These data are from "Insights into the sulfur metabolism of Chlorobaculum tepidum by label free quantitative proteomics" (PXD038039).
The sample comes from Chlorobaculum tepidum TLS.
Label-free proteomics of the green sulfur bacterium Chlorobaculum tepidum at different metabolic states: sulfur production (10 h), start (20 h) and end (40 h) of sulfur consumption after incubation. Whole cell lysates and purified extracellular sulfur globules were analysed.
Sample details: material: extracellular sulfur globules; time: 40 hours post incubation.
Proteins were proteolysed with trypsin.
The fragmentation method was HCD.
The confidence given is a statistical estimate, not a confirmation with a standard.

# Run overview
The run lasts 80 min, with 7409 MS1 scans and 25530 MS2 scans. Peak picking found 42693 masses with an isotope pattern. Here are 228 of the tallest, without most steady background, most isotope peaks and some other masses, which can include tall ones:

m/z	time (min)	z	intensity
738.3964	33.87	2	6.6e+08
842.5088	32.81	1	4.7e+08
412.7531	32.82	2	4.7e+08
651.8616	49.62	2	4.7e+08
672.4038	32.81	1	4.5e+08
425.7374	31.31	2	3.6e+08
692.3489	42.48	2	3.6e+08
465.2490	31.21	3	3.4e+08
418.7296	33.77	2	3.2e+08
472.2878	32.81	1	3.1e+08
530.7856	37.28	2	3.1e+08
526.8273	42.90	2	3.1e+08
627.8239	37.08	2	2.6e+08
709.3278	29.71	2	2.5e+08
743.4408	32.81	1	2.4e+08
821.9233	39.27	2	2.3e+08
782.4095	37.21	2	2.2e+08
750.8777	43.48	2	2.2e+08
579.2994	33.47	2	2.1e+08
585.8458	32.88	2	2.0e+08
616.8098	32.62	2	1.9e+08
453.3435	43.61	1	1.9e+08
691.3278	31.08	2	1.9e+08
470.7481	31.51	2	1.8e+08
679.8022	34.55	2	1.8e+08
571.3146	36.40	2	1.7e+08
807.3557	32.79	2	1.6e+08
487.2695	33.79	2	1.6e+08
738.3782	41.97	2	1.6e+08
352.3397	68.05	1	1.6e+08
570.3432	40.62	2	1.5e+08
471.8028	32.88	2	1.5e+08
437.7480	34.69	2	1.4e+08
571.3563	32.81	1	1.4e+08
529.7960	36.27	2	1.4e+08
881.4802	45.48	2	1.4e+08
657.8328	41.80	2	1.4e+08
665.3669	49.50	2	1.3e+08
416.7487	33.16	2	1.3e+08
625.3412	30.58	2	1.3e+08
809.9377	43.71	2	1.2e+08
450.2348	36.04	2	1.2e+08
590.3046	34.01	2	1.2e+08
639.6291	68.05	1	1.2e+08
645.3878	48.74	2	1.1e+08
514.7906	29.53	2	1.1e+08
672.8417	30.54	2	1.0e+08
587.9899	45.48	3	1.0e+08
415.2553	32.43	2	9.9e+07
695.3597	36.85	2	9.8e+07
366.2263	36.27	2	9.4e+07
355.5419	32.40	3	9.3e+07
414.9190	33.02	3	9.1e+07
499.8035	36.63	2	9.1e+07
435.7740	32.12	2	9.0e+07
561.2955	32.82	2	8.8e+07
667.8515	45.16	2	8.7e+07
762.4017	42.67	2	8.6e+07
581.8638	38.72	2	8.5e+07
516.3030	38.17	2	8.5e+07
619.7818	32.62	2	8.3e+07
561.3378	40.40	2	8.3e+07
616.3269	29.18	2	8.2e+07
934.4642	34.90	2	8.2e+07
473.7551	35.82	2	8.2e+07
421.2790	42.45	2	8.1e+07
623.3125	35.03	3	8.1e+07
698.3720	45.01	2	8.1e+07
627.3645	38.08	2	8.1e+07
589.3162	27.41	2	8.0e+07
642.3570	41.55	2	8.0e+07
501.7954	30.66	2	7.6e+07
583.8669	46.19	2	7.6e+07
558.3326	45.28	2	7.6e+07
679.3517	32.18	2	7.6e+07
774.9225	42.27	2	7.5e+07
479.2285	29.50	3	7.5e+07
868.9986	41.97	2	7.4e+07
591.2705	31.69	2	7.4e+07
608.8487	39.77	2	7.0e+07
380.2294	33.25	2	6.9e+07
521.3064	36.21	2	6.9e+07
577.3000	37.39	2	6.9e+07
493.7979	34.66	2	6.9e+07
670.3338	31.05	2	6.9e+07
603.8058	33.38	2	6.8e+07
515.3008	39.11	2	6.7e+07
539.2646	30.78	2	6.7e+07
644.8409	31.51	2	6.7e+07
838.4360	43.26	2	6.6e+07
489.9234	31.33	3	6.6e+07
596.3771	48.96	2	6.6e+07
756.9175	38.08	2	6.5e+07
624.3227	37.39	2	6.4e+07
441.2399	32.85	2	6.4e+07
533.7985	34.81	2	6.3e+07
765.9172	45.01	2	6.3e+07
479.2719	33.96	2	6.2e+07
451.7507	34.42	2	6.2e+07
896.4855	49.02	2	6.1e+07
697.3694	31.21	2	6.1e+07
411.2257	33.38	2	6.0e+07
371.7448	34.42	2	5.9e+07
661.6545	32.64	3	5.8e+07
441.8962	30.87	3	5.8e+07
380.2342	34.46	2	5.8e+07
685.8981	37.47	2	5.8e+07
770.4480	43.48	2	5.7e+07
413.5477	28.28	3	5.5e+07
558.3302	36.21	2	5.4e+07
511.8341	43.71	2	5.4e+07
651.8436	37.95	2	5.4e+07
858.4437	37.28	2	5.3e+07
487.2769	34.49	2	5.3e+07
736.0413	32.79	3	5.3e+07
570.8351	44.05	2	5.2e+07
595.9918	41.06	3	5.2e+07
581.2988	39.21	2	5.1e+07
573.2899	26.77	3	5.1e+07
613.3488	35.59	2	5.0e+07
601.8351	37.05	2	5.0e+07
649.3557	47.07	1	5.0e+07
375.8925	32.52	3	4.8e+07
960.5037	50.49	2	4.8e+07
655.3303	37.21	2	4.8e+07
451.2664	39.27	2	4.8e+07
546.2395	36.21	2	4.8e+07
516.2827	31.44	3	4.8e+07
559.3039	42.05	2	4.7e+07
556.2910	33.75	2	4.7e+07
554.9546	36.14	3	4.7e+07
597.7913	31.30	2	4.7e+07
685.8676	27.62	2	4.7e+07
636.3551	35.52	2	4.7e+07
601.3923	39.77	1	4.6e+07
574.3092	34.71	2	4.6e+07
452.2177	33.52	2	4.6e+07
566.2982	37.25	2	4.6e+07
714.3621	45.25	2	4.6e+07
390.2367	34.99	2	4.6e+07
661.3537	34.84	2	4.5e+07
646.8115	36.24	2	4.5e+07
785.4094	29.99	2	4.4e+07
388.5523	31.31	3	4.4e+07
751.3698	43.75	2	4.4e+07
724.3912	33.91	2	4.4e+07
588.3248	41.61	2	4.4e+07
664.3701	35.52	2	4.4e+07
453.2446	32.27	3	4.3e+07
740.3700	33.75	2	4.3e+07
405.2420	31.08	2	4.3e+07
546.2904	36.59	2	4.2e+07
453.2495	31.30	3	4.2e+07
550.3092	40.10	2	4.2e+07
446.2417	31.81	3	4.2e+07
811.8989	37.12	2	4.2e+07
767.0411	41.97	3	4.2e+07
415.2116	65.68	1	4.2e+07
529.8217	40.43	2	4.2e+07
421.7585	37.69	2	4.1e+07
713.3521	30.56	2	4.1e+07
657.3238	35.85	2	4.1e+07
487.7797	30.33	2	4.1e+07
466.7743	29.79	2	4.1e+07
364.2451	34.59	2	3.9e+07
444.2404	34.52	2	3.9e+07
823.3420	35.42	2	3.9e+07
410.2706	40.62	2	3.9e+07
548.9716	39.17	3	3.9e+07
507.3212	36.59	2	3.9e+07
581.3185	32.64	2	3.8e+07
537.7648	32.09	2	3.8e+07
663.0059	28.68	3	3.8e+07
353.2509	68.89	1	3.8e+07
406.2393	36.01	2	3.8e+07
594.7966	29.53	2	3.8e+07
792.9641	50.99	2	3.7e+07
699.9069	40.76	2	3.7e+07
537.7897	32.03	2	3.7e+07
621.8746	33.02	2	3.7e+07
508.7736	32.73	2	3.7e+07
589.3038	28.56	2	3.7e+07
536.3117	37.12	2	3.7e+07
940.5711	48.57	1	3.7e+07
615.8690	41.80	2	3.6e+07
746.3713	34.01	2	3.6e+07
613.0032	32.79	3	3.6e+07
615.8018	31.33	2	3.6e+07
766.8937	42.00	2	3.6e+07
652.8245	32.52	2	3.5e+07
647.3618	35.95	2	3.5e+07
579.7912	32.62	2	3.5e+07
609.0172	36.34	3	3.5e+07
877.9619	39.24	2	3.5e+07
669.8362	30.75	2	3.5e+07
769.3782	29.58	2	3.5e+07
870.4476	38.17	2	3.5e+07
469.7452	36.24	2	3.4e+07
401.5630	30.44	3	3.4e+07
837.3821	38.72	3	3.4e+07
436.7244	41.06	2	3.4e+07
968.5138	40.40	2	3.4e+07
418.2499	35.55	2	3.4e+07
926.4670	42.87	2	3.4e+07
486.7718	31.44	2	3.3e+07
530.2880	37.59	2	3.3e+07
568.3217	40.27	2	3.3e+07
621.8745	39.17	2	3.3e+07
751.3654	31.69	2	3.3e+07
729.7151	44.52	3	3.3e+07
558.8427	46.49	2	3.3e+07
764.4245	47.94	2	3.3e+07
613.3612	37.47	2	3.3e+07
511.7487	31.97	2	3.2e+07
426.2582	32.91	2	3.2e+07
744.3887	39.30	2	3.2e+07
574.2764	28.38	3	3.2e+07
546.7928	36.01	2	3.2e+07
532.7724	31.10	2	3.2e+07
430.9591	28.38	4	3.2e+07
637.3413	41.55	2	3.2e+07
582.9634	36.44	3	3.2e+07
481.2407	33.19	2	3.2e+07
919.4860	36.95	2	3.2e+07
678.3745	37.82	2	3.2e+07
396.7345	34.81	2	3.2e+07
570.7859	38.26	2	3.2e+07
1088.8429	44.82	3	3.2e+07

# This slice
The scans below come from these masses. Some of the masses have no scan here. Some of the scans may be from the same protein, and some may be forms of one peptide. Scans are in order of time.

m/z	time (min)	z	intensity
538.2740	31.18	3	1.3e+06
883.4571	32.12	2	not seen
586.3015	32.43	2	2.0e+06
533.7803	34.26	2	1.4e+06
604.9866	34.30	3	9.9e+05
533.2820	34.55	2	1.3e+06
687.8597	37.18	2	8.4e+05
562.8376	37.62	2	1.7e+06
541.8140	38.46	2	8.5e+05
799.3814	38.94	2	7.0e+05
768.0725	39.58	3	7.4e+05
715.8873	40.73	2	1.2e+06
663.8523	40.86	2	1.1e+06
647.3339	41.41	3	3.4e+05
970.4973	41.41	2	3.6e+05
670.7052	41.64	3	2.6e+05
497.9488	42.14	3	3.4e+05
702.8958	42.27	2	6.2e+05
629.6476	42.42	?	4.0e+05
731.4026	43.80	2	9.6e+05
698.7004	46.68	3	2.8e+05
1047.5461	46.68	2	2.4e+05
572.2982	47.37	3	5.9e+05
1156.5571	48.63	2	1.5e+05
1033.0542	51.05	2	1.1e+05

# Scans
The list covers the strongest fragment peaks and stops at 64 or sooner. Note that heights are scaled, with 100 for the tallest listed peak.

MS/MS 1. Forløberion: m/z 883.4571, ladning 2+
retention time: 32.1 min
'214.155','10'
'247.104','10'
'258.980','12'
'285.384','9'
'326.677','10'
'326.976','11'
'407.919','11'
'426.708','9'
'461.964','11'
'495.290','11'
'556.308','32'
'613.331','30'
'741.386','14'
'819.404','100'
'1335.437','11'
Explained peaks: y6 at 556.31, y7 at 613.33, y8 at 741.39, a2 at 214.16
Candidate sequences:
  QLEQAEGVAVQGPPGTGK (60%)
  something else (40%)
From: DNA helicase, putative (CT1622, Q8KC08), if the peptide is right

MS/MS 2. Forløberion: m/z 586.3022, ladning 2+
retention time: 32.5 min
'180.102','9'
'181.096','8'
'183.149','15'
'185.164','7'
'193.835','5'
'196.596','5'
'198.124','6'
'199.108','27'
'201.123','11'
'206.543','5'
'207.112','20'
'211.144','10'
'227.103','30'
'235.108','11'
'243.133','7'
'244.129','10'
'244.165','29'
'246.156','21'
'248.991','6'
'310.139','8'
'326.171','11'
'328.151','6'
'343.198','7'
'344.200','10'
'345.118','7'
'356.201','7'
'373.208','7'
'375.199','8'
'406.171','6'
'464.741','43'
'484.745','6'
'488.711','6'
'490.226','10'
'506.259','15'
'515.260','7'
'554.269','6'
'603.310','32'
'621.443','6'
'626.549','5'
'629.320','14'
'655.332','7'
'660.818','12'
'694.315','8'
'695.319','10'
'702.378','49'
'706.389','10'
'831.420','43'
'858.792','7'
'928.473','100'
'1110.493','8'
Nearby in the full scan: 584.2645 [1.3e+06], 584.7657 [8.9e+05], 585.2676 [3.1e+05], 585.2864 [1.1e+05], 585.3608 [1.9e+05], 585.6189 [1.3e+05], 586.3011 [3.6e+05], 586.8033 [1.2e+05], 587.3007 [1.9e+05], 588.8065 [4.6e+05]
Explained peaks: y2 at 246.16, y3 at 375.20, y4 at 490.23, y5 at 603.31, y6 at 702.38, y7 at 831.42, y8 at 928.47, y8++ at 464.74, y9++ at 515.26, b3 at 244.13, y9-H2O++ at 506.26, int TP-H2O at 181.10, int TP at 199.11, int PE at 227.10, int TPE-H2O at 310.14, int PEV at 326.17, int TPE at 328.15
Candidate sequences:
  AATPEVLDEAR (99%)
From: DNA helicase, putative (CT1622, Q8KC08)

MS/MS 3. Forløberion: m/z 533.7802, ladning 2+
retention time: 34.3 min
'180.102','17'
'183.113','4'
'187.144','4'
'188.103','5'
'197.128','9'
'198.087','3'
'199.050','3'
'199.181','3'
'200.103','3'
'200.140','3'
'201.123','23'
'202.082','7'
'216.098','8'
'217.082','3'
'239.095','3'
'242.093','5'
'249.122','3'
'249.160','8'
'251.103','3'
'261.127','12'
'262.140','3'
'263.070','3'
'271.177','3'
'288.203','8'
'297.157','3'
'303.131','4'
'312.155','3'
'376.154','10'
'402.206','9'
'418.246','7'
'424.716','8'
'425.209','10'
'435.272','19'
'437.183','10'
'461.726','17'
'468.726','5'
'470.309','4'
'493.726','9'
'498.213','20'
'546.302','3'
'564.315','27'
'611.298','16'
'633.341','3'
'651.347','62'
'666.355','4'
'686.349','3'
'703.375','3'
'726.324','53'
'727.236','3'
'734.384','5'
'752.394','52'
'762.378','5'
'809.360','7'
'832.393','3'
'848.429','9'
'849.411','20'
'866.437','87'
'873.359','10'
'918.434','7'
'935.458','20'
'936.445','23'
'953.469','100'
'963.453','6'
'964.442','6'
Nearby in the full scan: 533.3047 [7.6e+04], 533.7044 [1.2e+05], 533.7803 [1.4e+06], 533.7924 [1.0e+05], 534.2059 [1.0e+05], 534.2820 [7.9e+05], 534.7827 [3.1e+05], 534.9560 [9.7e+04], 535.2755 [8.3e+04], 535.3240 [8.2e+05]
Explained peaks: y2 at 288.20, y3 at 435.27, y4 at 564.32, y5 at 651.35, y6 at 752.39, y7 at 866.44, y8 at 953.47, b2 at 201.12, y2-NH3 at 271.18, y3-NH3 at 418.25, y4-H2O at 546.30, y5-H2O at 633.34, y6-H2O at 734.38, y7-H2O at 848.43, y7-NH3 at 849.41, y7-H2O++ at 424.72, y7-NH3++ at 425.21, y8-H2O at 935.46, y8-NH3 at 936.45, y8-NH3++ at 468.73, b2-H2O at 183.11, b3-H2O at 297.16, int NT-CO at 188.10, int NT-H2O at 198.09, int SN at 202.08, int NT at 216.10, int SE at 217.08, int SNT at 303.13
Candidate sequences:
  LSNTSEFLR (99%)
From: DNA helicase, putative (CT1622, Q8KC08)

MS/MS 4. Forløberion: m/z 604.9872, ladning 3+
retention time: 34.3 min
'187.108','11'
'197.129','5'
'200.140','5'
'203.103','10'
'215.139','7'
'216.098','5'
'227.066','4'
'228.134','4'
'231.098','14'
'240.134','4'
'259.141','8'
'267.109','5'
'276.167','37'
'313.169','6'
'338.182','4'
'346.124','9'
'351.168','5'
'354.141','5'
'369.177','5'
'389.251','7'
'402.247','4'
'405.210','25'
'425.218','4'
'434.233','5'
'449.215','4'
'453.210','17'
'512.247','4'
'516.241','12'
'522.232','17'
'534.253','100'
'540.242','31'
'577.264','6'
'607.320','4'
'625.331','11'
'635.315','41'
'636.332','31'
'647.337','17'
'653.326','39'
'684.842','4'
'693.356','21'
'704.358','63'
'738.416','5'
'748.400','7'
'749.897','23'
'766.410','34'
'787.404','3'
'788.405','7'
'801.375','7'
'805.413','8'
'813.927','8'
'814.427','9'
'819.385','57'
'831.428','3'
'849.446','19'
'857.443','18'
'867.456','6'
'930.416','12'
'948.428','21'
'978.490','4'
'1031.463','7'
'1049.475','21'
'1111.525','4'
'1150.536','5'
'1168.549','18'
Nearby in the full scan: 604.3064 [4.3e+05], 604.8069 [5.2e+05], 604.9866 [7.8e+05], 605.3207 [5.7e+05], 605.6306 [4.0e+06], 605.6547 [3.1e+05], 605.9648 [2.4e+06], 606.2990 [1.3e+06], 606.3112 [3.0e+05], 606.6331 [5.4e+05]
Explained peaks: y6 at 831.43, y10++ at 636.33, y11++ at 693.36, y12++ at 749.90, y13++ at 813.93, y14++ at 857.44, b2 at 187.11, y11-NH3++ at 684.84, y13-NH3++ at 805.41, b11-H2O++ at 625.33, y13++ 13C at 814.43
Candidate sequences:
  VSQLNPELTREEIER (90%)
From: DNA helicase, putative (CT1622, Q8KC08)

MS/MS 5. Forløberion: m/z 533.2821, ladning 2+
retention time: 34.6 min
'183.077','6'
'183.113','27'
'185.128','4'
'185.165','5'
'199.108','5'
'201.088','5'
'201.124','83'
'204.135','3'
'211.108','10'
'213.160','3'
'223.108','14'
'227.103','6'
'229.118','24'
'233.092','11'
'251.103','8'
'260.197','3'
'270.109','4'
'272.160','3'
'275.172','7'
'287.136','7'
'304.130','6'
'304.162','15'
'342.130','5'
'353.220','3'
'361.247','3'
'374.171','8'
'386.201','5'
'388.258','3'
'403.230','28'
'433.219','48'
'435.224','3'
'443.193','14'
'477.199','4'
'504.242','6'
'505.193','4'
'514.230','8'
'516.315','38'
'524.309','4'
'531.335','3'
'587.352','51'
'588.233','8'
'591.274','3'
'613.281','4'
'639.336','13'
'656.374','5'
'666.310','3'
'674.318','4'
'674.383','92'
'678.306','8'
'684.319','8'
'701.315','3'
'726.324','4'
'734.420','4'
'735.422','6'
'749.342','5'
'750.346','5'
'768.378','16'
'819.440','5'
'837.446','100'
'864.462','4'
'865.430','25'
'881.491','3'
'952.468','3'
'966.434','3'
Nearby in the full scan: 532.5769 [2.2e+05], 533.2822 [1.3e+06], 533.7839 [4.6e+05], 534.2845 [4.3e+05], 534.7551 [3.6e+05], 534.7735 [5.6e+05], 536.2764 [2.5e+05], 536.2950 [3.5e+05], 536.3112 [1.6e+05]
Explained peaks: y2 at 304.16, y3 at 403.23, y4 at 516.32, y5 at 587.35, y6 at 674.38, y7 at 837.45, b2 at 229.12, y2-NH3 at 287.14, y3-NH3 at 386.20, y6-H2O at 656.37, y7-H2O at 819.44, b2-H2O at 211.11, b3-H2O at 374.17, a2 at 201.12, int AL at 185.13, int LV-CO at 185.17, int LV at 213.16, int YS-CO at 223.11, int YS-H2O at 233.09, int YS at 251.10, int SAL at 272.16, int YSAL at 435.22
Candidate sequences:
  EVYSALVER (99%)
From: DNA helicase, putative (CT1622, Q8KC08)
Another precursor seems to contribute: EAEFGAALAGK (2+), giving b2 at 201.09, y2 at 204.14, y3 at 275.17, y4 at 388.26, b4 at 477.20, y8 at 734.42

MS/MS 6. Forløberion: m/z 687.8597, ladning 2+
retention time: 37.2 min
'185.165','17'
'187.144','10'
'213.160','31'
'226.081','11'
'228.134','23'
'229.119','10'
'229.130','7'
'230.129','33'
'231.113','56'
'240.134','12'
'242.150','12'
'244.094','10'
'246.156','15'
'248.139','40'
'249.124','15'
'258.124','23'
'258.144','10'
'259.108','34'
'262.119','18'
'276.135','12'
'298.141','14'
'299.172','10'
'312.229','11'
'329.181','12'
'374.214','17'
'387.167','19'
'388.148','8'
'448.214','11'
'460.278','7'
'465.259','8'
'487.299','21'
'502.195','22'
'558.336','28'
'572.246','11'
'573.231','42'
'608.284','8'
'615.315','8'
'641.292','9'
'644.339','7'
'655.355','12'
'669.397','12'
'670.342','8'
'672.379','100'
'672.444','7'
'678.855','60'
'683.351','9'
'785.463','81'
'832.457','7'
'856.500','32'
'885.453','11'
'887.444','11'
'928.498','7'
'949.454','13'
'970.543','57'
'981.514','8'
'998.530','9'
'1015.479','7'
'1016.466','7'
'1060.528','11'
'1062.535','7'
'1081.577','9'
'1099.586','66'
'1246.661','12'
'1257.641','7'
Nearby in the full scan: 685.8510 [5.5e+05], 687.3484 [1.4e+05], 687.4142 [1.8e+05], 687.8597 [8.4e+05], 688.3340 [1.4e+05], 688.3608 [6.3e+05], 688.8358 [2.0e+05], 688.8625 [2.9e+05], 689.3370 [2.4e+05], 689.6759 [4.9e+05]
Explained peaks: y2 at 246.16, y3 at 374.21, y4 at 487.30, y5 at 558.34, y6 at 672.38, y7 at 785.46, y8 at 856.50, y9 at 970.54, y10 at 1099.59, y11 at 1246.66, b2 at 276.14, y2-NH3 at 229.13, y6-NH3 at 655.36, y10-H2O at 1081.58, y11-NH3++ at 615.32, b2-H2O at 258.12, b2-NH3 at 259.11, b3-H2O at 387.17, b3-NH3 at 388.15, b4-NH3 at 502.20, b5-H2O at 572.25, b5-NH3 at 573.23, a2 at 248.14, prec-H2O++ at 678.86, int EN-H2O at 226.08, int IN at 228.13, int IQ at 242.15, int EN at 244.09, int NAI at 299.17
Candidate sequences:
  QFENAINAIQAR (99%)
From: DNA helicase, putative (CT1622, Q8KC08)

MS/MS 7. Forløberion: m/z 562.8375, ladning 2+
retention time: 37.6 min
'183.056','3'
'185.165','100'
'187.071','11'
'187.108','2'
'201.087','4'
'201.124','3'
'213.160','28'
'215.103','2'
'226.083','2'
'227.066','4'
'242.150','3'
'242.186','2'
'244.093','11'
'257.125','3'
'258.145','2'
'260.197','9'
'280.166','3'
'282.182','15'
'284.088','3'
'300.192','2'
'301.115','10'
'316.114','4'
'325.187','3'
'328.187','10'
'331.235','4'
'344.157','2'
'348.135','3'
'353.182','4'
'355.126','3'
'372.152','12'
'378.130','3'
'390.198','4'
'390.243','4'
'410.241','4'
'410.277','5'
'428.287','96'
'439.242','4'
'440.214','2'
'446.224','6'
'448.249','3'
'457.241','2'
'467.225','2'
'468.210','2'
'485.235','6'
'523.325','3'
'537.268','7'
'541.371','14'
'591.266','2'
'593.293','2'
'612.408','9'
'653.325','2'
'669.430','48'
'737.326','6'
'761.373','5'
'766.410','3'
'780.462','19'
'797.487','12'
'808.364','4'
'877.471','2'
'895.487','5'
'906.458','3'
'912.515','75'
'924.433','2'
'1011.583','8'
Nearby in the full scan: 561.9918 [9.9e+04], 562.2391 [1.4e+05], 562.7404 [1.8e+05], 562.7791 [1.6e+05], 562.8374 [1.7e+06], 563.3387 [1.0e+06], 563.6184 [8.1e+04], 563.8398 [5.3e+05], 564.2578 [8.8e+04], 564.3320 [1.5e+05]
Explained peaks: y2 at 260.20, y3 at 331.24, y4 at 428.29, y5 at 541.37, y6 at 612.41, y7 at 669.43, y8 at 797.49, y9 at 912.52, y10 at 1011.58, b2 at 213.16, b3 at 328.19, y2-H2O at 242.19, y4-H2O at 410.28, y8-NH3 at 780.46, y9-NH3 at 895.49, y9-NH3++ at 448.25, a2 at 185.17, a3 at 300.19, int VD-CO at 187.11, int VD at 215.10, int GAL at 242.15, int DQ at 244.09, int QGA at 257.13, int ALP at 282.18, int DQG at 301.12, int DQGA at 372.15
Candidate sequences:
  LVDQGALPALK (99%)
From: DNA helicase, putative (CT1622, Q8KC08)

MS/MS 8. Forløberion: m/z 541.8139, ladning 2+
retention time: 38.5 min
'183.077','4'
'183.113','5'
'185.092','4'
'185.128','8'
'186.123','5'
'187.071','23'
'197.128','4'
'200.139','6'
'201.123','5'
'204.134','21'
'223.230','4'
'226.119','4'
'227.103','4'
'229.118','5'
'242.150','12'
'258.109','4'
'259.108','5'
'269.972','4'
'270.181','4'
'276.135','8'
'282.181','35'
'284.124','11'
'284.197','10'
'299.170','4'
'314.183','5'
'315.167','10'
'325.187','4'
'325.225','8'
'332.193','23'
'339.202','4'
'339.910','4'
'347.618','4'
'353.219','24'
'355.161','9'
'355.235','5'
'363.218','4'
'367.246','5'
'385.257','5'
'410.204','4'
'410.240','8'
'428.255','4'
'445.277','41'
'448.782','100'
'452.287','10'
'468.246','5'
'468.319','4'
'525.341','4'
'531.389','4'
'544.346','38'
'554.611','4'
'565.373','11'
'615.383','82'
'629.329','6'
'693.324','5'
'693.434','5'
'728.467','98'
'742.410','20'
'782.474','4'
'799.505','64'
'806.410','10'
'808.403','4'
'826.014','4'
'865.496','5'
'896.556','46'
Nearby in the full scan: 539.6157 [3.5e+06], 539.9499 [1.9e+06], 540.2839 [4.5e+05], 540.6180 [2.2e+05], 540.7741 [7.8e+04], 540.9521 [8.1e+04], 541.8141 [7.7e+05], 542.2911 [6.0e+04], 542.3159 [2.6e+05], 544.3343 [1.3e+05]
Explained peaks: y2 at 204.13, y3 at 332.19, y4 at 445.28, y5 at 544.35, y6 at 615.38, y7 at 728.47, y8 at 799.51, y9 at 896.56, y9++ at 448.78, b2 at 187.07, b3 at 284.12, b4 at 355.16, b5 at 468.25, y2-H2O at 186.12, y3-H2O at 314.18, y3-NH3 at 315.17, y4-NH3 at 428.26, y8-NH3 at 782.47, int AL at 185.13, int EP at 227.10, int LQ at 242.15, int PAL at 282.18, int LAV at 284.20, int LQG at 299.17, int PALA at 353.22, int ALAV at 355.24, int PALAV at 452.29, int PALAVL at 565.37
Candidate sequences:
  GEPALAVLQGK (99%)
From: DNA helicase, putative (CT1622, Q8KC08)

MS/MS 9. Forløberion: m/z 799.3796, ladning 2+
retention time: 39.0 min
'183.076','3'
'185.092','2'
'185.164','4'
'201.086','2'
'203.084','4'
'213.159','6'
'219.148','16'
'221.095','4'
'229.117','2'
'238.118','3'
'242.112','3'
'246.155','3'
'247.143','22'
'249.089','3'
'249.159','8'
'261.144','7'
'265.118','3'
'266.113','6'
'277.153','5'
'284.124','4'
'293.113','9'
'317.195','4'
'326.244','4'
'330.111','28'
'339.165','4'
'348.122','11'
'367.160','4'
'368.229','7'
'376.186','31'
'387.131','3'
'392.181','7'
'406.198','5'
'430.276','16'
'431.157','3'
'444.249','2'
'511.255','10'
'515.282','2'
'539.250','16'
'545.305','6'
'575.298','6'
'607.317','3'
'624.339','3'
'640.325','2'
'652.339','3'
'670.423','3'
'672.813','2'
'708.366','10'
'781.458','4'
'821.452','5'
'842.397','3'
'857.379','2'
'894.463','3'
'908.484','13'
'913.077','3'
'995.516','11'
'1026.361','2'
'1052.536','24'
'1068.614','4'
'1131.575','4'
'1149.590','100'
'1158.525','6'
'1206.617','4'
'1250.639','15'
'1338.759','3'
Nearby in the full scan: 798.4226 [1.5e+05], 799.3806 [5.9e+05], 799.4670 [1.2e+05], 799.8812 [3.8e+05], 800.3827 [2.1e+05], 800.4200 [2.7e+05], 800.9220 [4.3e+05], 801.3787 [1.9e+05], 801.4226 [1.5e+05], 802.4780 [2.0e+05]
Explained peaks: y2 at 246.16, y3 at 317.20, y4 at 430.28, y5 at 545.31, y6 at 708.37, y7 at 821.45, y8 at 908.48, y9 at 995.52, y10 at 1052.54, y11 at 1149.59, y11++ at 575.30, y12 at 1250.64, b2 at 201.09, b3 at 348.12, y11-H2O at 1131.58, b2-H2O at 183.08, b3-CH4SO at 284.12, b3-H2O at 330.11, b4-H2O at 431.16, b6-CH4SO at 539.25, int M(ox)T-CO at 221.10, int DL at 229.12, int PGS at 242.11, int M(ox)T at 249.09, int LY-CO at 249.16, int LY at 277.15, int LYD at 392.18
Candidate sequences:
  EAM(ox)TPGSSLYDLAAR (99%)
From: DNA helicase, putative (CT1622, Q8KC08)

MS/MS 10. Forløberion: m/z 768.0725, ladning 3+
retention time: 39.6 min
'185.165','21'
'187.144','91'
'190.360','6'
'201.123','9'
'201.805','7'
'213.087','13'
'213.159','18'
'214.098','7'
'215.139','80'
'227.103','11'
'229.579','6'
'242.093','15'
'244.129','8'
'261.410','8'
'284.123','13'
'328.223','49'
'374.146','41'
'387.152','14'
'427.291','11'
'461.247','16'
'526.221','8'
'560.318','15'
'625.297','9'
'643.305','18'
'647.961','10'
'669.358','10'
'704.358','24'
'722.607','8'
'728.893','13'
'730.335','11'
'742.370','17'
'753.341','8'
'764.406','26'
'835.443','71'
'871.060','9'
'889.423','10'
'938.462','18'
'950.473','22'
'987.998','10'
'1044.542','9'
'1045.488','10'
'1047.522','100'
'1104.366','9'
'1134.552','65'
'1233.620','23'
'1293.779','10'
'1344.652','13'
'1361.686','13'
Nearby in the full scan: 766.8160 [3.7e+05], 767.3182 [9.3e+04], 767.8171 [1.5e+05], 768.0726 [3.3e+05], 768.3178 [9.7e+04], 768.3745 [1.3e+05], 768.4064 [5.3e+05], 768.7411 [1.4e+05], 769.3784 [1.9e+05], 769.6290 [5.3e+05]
Explained peaks: y4 at 461.25, y5 at 560.32, y7 at 764.41, y8 at 835.44, y9 at 950.47, y10 at 1047.52, y11 at 1134.55, y12 at 1233.62, y13 at 1361.69, y18++ at 938.46, y19++ at 988.00, y20++ at 1044.54, b2 at 215.14, b3 at 328.22, b4 at 427.29, y13-NH3 at 1344.65, a2 at 187.14, int LV-CO at 185.17, int PD at 213.09, int LV at 213.16, int DK at 244.13, int PDA at 284.12, int VGDD at 387.15
Candidate sequences:
  TILVVGDDKQVSPDAGFVSAQR (99%)
From: DNA helicase, putative (CT1622, Q8KC08)

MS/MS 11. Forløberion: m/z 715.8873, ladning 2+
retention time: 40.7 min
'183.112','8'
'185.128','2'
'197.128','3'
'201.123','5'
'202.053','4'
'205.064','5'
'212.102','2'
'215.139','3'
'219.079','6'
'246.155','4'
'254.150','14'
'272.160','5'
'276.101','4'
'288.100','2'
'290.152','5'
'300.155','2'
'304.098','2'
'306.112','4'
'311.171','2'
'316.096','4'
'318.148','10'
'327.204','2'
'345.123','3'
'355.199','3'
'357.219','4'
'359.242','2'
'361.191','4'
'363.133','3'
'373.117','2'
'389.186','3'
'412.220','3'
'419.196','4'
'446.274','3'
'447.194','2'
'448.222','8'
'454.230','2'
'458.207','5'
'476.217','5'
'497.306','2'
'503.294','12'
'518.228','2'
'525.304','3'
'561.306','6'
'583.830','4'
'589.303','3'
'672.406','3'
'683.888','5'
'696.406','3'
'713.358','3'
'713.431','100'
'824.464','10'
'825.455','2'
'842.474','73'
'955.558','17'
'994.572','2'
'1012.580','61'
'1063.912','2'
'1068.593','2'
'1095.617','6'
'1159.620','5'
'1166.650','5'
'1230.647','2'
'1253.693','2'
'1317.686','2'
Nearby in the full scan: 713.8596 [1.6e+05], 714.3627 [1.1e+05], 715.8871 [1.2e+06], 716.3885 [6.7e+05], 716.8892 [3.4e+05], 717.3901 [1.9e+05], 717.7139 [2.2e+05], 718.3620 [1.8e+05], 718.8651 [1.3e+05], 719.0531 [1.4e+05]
Explained peaks: y2 at 246.16, y3 at 359.24, y4 at 446.27, y5 at 503.29, y7 at 713.43, y7++ at 357.22, y8 at 842.47, y9 at 955.56, y10 at 1012.58, y11 at 1159.62, y12 at 1230.65, y13 at 1317.69, b2 at 201.12, b3 at 272.16, b4 at 419.20, b5 at 476.22, b6 at 589.30, y7-NH3 at 696.41, y8-H2O at 824.46, y8-NH3 at 825.46, y10-H2O at 994.57, y11-CH4SO at 1095.62, y12-CH4SO at 1166.65, y13-CH4SO at 1253.69, b2-H2O at 183.11, b3-H2O at 254.15, b4-CH4SO at 355.20, b5-CH4SO at 412.22, b5-H2O at 458.21, b6-CH4SO at 525.30, a5 at 448.22, a6 at 561.31, prec-CH4SO++ at 683.89, int IA at 185.13, int M(ox)G at 205.06, int AM(ox) at 219.08, int AM(ox)G at 276.10, int SAM(ox)-H2O at 288.10, int GIE at 300.16, int SAM(ox) at 306.11, int M(ox)GI at 318.15, int SAM(ox)G at 363.13, int AM(ox)GI at 389.19, int M(ox)GIE at 447.19
Candidate sequences:
  LSAM(ox)GIEPLGSIAR (99%)
From: DNA helicase, putative (CT1622, Q8KC08)

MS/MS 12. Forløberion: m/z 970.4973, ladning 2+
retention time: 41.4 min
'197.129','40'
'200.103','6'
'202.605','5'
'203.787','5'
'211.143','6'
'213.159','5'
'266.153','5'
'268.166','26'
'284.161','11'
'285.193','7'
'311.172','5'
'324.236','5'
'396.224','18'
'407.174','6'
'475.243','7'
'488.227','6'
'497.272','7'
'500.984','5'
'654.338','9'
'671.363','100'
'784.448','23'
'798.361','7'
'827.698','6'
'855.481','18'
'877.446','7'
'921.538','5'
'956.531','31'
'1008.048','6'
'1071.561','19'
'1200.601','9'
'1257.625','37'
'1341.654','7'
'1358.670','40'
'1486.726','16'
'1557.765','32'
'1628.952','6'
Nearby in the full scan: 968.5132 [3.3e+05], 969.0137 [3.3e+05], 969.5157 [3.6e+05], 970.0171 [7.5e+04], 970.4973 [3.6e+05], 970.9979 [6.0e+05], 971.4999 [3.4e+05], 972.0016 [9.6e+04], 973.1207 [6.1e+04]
Explained peaks: y3 at 475.24, y5 at 671.36, y6 at 784.45, y7 at 855.48, y8 at 956.53, y9 at 1071.56, y10 at 1200.60, y11 at 1257.63, y12 at 1358.67, y13 at 1486.73, y14 at 1557.77, y16++ at 877.45, b3 at 284.16, y5-NH3 at 654.34, y12-NH3 at 1341.65, b3-H2O at 266.15, int VP at 197.13, int AQ at 200.10, int LP at 211.14, int PVA at 268.17, int PVN at 311.17, int PVAQ at 396.22, int PVAQT at 497.27
Candidate sequences:
  SVPVAQTGEDTALPVNWR (99%)
From: DNA helicase, putative (CT1622, Q8KC08)

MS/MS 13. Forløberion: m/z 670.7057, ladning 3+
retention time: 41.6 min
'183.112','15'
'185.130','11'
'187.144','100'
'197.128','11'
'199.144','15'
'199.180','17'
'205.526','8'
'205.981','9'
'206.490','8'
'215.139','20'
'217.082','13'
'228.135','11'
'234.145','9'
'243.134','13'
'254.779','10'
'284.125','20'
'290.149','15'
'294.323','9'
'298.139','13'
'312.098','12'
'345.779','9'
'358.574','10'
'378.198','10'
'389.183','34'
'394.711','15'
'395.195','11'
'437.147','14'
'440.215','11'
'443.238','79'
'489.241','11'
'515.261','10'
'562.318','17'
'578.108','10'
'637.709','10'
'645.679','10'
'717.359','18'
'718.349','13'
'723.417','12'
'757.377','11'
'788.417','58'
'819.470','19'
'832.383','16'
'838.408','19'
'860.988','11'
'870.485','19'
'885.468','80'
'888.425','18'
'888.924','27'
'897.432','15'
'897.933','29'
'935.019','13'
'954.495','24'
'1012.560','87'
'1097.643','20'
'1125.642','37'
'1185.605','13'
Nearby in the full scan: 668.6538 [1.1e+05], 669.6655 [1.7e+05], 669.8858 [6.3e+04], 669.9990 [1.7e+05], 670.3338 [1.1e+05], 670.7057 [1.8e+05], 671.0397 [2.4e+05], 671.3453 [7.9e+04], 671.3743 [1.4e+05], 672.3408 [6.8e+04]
Explained peaks: y2 at 234.15, y4 at 378.20, y6 at 562.32, y8 at 788.42, y8++ at 394.71, y9 at 885.47, y9++ at 443.24, y16++ at 860.99, b3 at 290.15, b9 at 1012.56, b10 at 1125.64, a10 at 1097.64, int PEA at 298.14, int PPEA at 395.20
Candidate sequences:
  AAFLQRPVEIPPEALGSSK (90%)
From: DNA helicase, putative (CT1622, Q8KC08)

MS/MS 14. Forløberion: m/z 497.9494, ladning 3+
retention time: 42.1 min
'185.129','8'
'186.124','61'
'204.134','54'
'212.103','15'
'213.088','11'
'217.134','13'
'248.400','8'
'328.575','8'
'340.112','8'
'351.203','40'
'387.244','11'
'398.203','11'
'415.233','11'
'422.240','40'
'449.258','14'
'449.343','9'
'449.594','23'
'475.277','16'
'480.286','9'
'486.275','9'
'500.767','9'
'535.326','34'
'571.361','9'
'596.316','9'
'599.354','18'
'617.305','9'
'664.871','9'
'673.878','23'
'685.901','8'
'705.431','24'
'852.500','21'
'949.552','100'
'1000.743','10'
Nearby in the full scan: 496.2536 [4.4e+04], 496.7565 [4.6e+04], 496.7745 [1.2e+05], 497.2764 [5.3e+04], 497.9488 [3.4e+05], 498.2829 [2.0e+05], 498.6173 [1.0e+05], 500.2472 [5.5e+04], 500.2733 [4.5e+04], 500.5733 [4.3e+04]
Explained peaks: y2 at 204.13, y3 at 351.20, y4 at 422.24, y5 at 535.33, y7 at 705.43, y8 at 852.50, y9 at 949.55, y9++ at 475.28, y2-H2O at 186.12, y13-NH3++ at 673.88, int IA at 185.13, int QTGK at 415.23, int PFGLIA at 599.35
Candidate sequences:
  GAQTGKPFGLIAFGK (99%)
From: DNA helicase, putative (CT1622, Q8KC08)

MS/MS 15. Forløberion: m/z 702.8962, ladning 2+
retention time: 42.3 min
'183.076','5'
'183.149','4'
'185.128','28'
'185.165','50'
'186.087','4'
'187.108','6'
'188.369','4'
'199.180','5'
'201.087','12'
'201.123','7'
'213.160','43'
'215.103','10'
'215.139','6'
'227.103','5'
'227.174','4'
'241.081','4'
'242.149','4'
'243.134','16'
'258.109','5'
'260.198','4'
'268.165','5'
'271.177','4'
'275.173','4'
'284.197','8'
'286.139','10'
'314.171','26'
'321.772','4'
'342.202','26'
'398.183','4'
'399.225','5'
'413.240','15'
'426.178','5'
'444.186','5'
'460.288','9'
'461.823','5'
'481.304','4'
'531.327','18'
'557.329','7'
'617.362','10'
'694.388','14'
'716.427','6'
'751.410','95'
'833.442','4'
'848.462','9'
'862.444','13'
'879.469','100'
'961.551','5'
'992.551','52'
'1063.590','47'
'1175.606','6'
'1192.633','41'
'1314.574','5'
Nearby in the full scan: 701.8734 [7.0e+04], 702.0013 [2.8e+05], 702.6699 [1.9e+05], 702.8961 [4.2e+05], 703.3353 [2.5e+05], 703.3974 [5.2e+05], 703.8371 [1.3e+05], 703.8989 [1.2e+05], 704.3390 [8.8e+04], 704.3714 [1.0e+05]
Explained peaks: y4 at 460.29, y5 at 531.33, y6 at 694.39, y7 at 751.41, y8 at 879.47, y9 at 992.55, y10 at 1063.59, y11 at 1192.63, b2 at 213.16, b3 at 342.20, b4 at 413.24, y2-NH3 at 271.18, y8-NH3 at 862.44, y11-NH3 at 1175.61, a2 at 185.17, int AL at 185.13, int QG at 186.09, int LE-CO at 215.14, int LQ at 242.15, int LE at 243.13, int LEA at 314.17
Candidate sequences:
  VLEALQGYATAIR (99%)
From: DNA helicase, putative (CT1622, Q8KC08)
Another precursor seems to contribute: EAGWEFEPEALK (2+), giving b2 at 201.09, b3 at 258.11, y2 at 260.20, b4 at 444.19, y5 at 557.33, y7 at 833.44

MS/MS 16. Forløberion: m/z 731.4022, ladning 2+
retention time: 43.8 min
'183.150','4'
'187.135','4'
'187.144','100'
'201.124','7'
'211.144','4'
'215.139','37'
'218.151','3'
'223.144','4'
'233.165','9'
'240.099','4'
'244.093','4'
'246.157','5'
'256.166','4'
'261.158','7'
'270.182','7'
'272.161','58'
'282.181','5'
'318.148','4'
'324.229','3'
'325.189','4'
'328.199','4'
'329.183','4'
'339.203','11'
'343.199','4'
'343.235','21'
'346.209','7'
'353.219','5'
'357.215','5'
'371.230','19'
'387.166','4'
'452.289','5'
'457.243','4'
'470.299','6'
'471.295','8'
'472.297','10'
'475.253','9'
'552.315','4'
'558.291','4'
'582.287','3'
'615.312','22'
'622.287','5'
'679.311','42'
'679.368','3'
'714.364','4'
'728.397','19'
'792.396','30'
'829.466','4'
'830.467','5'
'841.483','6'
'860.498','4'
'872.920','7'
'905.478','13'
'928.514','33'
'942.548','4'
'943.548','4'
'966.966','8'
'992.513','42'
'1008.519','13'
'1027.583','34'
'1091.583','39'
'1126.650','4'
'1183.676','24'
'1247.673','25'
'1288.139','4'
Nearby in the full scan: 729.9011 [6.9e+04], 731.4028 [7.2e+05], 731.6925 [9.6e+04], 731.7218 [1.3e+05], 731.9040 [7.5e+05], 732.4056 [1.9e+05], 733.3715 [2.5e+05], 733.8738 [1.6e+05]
Explained peaks: y2 at 218.15, y3 at 346.21, y4 at 475.25, y5 at 622.29, y6 at 679.31, y7 at 792.40, y8 at 905.48, y9 at 992.51, y10 at 1091.58, y12 at 1247.67, b2 at 215.14, b3 at 272.16, b4 at 371.23, b5 at 470.30, y2-NH3 at 201.12, y3-H2O at 328.20, y3-NH3 at 329.18, y4-H2O at 457.24, y5-CH4SO at 558.29, y6-CH4SO at 615.31, y7-CH4SO at 728.40, y8-CH4SO at 841.48, y9-CH4SO at 928.51, y10-CH4SO at 1027.58, y11-CH4SO at 1126.65, y12-CH4SO at 1183.68, b4-H2O at 353.22, b5-H2O at 452.29, a2 at 187.14, a4 at 343.24, int GVV at 256.17, int IGV at 270.18, int LGM(ox) at 318.15, int GVVS at 343.20
Candidate sequences:
  TIGVVSLLGM(ox)EQAK (99%)
From: DNA helicase, putative (CT1622, Q8KC08)

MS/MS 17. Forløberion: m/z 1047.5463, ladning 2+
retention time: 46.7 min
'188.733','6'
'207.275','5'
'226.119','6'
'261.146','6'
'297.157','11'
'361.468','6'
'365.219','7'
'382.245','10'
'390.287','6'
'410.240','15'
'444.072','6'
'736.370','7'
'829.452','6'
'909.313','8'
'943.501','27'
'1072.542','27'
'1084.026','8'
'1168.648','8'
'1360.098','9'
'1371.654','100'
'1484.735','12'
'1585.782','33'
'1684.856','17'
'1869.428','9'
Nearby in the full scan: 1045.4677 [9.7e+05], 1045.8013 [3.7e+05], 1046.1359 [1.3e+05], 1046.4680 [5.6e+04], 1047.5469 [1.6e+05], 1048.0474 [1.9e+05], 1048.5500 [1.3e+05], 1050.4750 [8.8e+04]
Explained peaks: y8 at 943.50, y9 at 1072.54, y12 at 1371.65, y13 at 1484.74, y14 at 1585.78, y15 at 1684.86, b3 at 226.12, b4 at 297.16, b5 at 410.24, a5 at 382.25
Candidate sequences:
  GPAALVTLPSDEPAPFENIR (90%)
From: DNA helicase, putative (CT1622, Q8KC08)

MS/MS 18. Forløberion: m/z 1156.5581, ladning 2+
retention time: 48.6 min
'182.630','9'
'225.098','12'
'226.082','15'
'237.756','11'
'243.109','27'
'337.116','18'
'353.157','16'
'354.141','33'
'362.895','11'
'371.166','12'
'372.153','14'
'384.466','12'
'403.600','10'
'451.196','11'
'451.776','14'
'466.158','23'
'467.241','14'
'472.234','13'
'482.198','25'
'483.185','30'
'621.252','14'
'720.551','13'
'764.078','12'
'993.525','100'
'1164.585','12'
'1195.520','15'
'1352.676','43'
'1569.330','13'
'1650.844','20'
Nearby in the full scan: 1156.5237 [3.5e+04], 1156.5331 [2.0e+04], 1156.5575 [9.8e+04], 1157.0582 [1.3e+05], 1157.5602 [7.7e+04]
Explained peaks: y9 at 993.53, y12 at 1352.68, b2 at 243.11, b3 at 371.17, b2-H2O at 225.10, b2-NH3 at 226.08, b3-H2O at 353.16, b3-NH3 at 354.14, b4-H2O at 482.20, b4-NH3 at 483.19, int NQE at 372.15, int PGSYTD at 621.25
Candidate sequences:
  QNQEYPVTPFDPGSYTDLLK (60%)
  something else (40%)
From: DNA helicase, putative (CT1622, Q8KC08), if the peptide is right

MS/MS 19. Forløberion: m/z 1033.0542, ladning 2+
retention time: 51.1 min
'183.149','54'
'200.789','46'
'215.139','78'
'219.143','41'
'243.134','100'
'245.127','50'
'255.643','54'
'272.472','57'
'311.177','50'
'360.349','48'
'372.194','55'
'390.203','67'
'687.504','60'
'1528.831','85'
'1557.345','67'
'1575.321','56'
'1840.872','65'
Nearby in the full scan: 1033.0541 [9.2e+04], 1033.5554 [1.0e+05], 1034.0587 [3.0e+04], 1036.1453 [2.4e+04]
Explained peaks: y13 at 1528.83, b2 at 243.13, b3 at 390.20, b3-H2O at 372.19, a2 at 215.14
Candidate sequences:
  ELFFPLPYNQEQVTIVK (60%)
  something else (40%)
From: DNA helicase, putative (CT1622, Q8KC08), if the peptide is right

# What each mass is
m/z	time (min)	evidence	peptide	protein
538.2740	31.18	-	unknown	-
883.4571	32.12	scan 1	QLEQAEGVAVQGPPGTGK (uncertain)	DNA helicase, putative (Q8KC08), if the peptide is right
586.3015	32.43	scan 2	AATPEVLDEAR	DNA helicase, putative (Q8KC08)
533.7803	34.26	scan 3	LSNTSEFLR	DNA helicase, putative (Q8KC08)
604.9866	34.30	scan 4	VSQLNPELTREEIER	DNA helicase, putative (Q8KC08)
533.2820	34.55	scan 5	EVYSALVER	DNA helicase, putative (Q8KC08)
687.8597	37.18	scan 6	QFENAINAIQAR	DNA helicase, putative (Q8KC08)
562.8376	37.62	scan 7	LVDQGALPALK	DNA helicase, putative (Q8KC08)
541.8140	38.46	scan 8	GEPALAVLQGK	DNA helicase, putative (Q8KC08)
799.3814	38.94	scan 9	EAM(ox)TPGSSLYDLAAR	DNA helicase, putative (Q8KC08)
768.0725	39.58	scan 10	TILVVGDDKQVSPDAGFVSAQR	DNA helicase, putative (Q8KC08)
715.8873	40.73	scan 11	LSAM(ox)GIEPLGSIAR	DNA helicase, putative (Q8KC08)
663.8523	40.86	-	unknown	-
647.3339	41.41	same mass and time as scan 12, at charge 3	SVPVAQTGEDTALPVNWR	DNA helicase, putative (Q8KC08)
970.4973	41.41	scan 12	SVPVAQTGEDTALPVNWR	DNA helicase, putative (Q8KC08)
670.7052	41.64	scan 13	AAFLQRPVEIPPEALGSSK	DNA helicase, putative (Q8KC08)
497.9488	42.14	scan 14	GAQTGKPFGLIAFGK	DNA helicase, putative (Q8KC08)
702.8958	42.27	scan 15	VLEALQGYATAIR	DNA helicase, putative (Q8KC08)
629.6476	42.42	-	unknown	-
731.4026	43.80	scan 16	TIGVVSLLGM(ox)EQAK	DNA helicase, putative (Q8KC08)
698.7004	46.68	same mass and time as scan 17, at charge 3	GPAALVTLPSDEPAPFENIR	DNA helicase, putative (Q8KC08)
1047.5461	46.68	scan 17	GPAALVTLPSDEPAPFENIR	DNA helicase, putative (Q8KC08)
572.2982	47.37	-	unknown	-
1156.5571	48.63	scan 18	QNQEYPVTPFDPGSYTDLLK (uncertain)	DNA helicase, putative (Q8KC08), if the peptide is right
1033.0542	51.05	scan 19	ELFFPLPYNQEQVTIVK (uncertain)	DNA helicase, putative (Q8KC08), if the peptide is right

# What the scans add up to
- Scans 2, 3, 4, 5, 6, 7, 8, 9, 10, 11, 12, 13, 14, 15, 16 and 17: 16 peptides of DNA helicase, putative (CT1622, Q8KC08). These scans cover residues 31-39, 346-365, 441-451, 473-499, 623-644, 702-720, 728-742, 955-972, 1031-1043, 1116-1137, 1153-1167, 1255-1268, 1387-1395 and 1477-1490 of its 1510 residues. Scans 1, 18 and 19 may belong here too.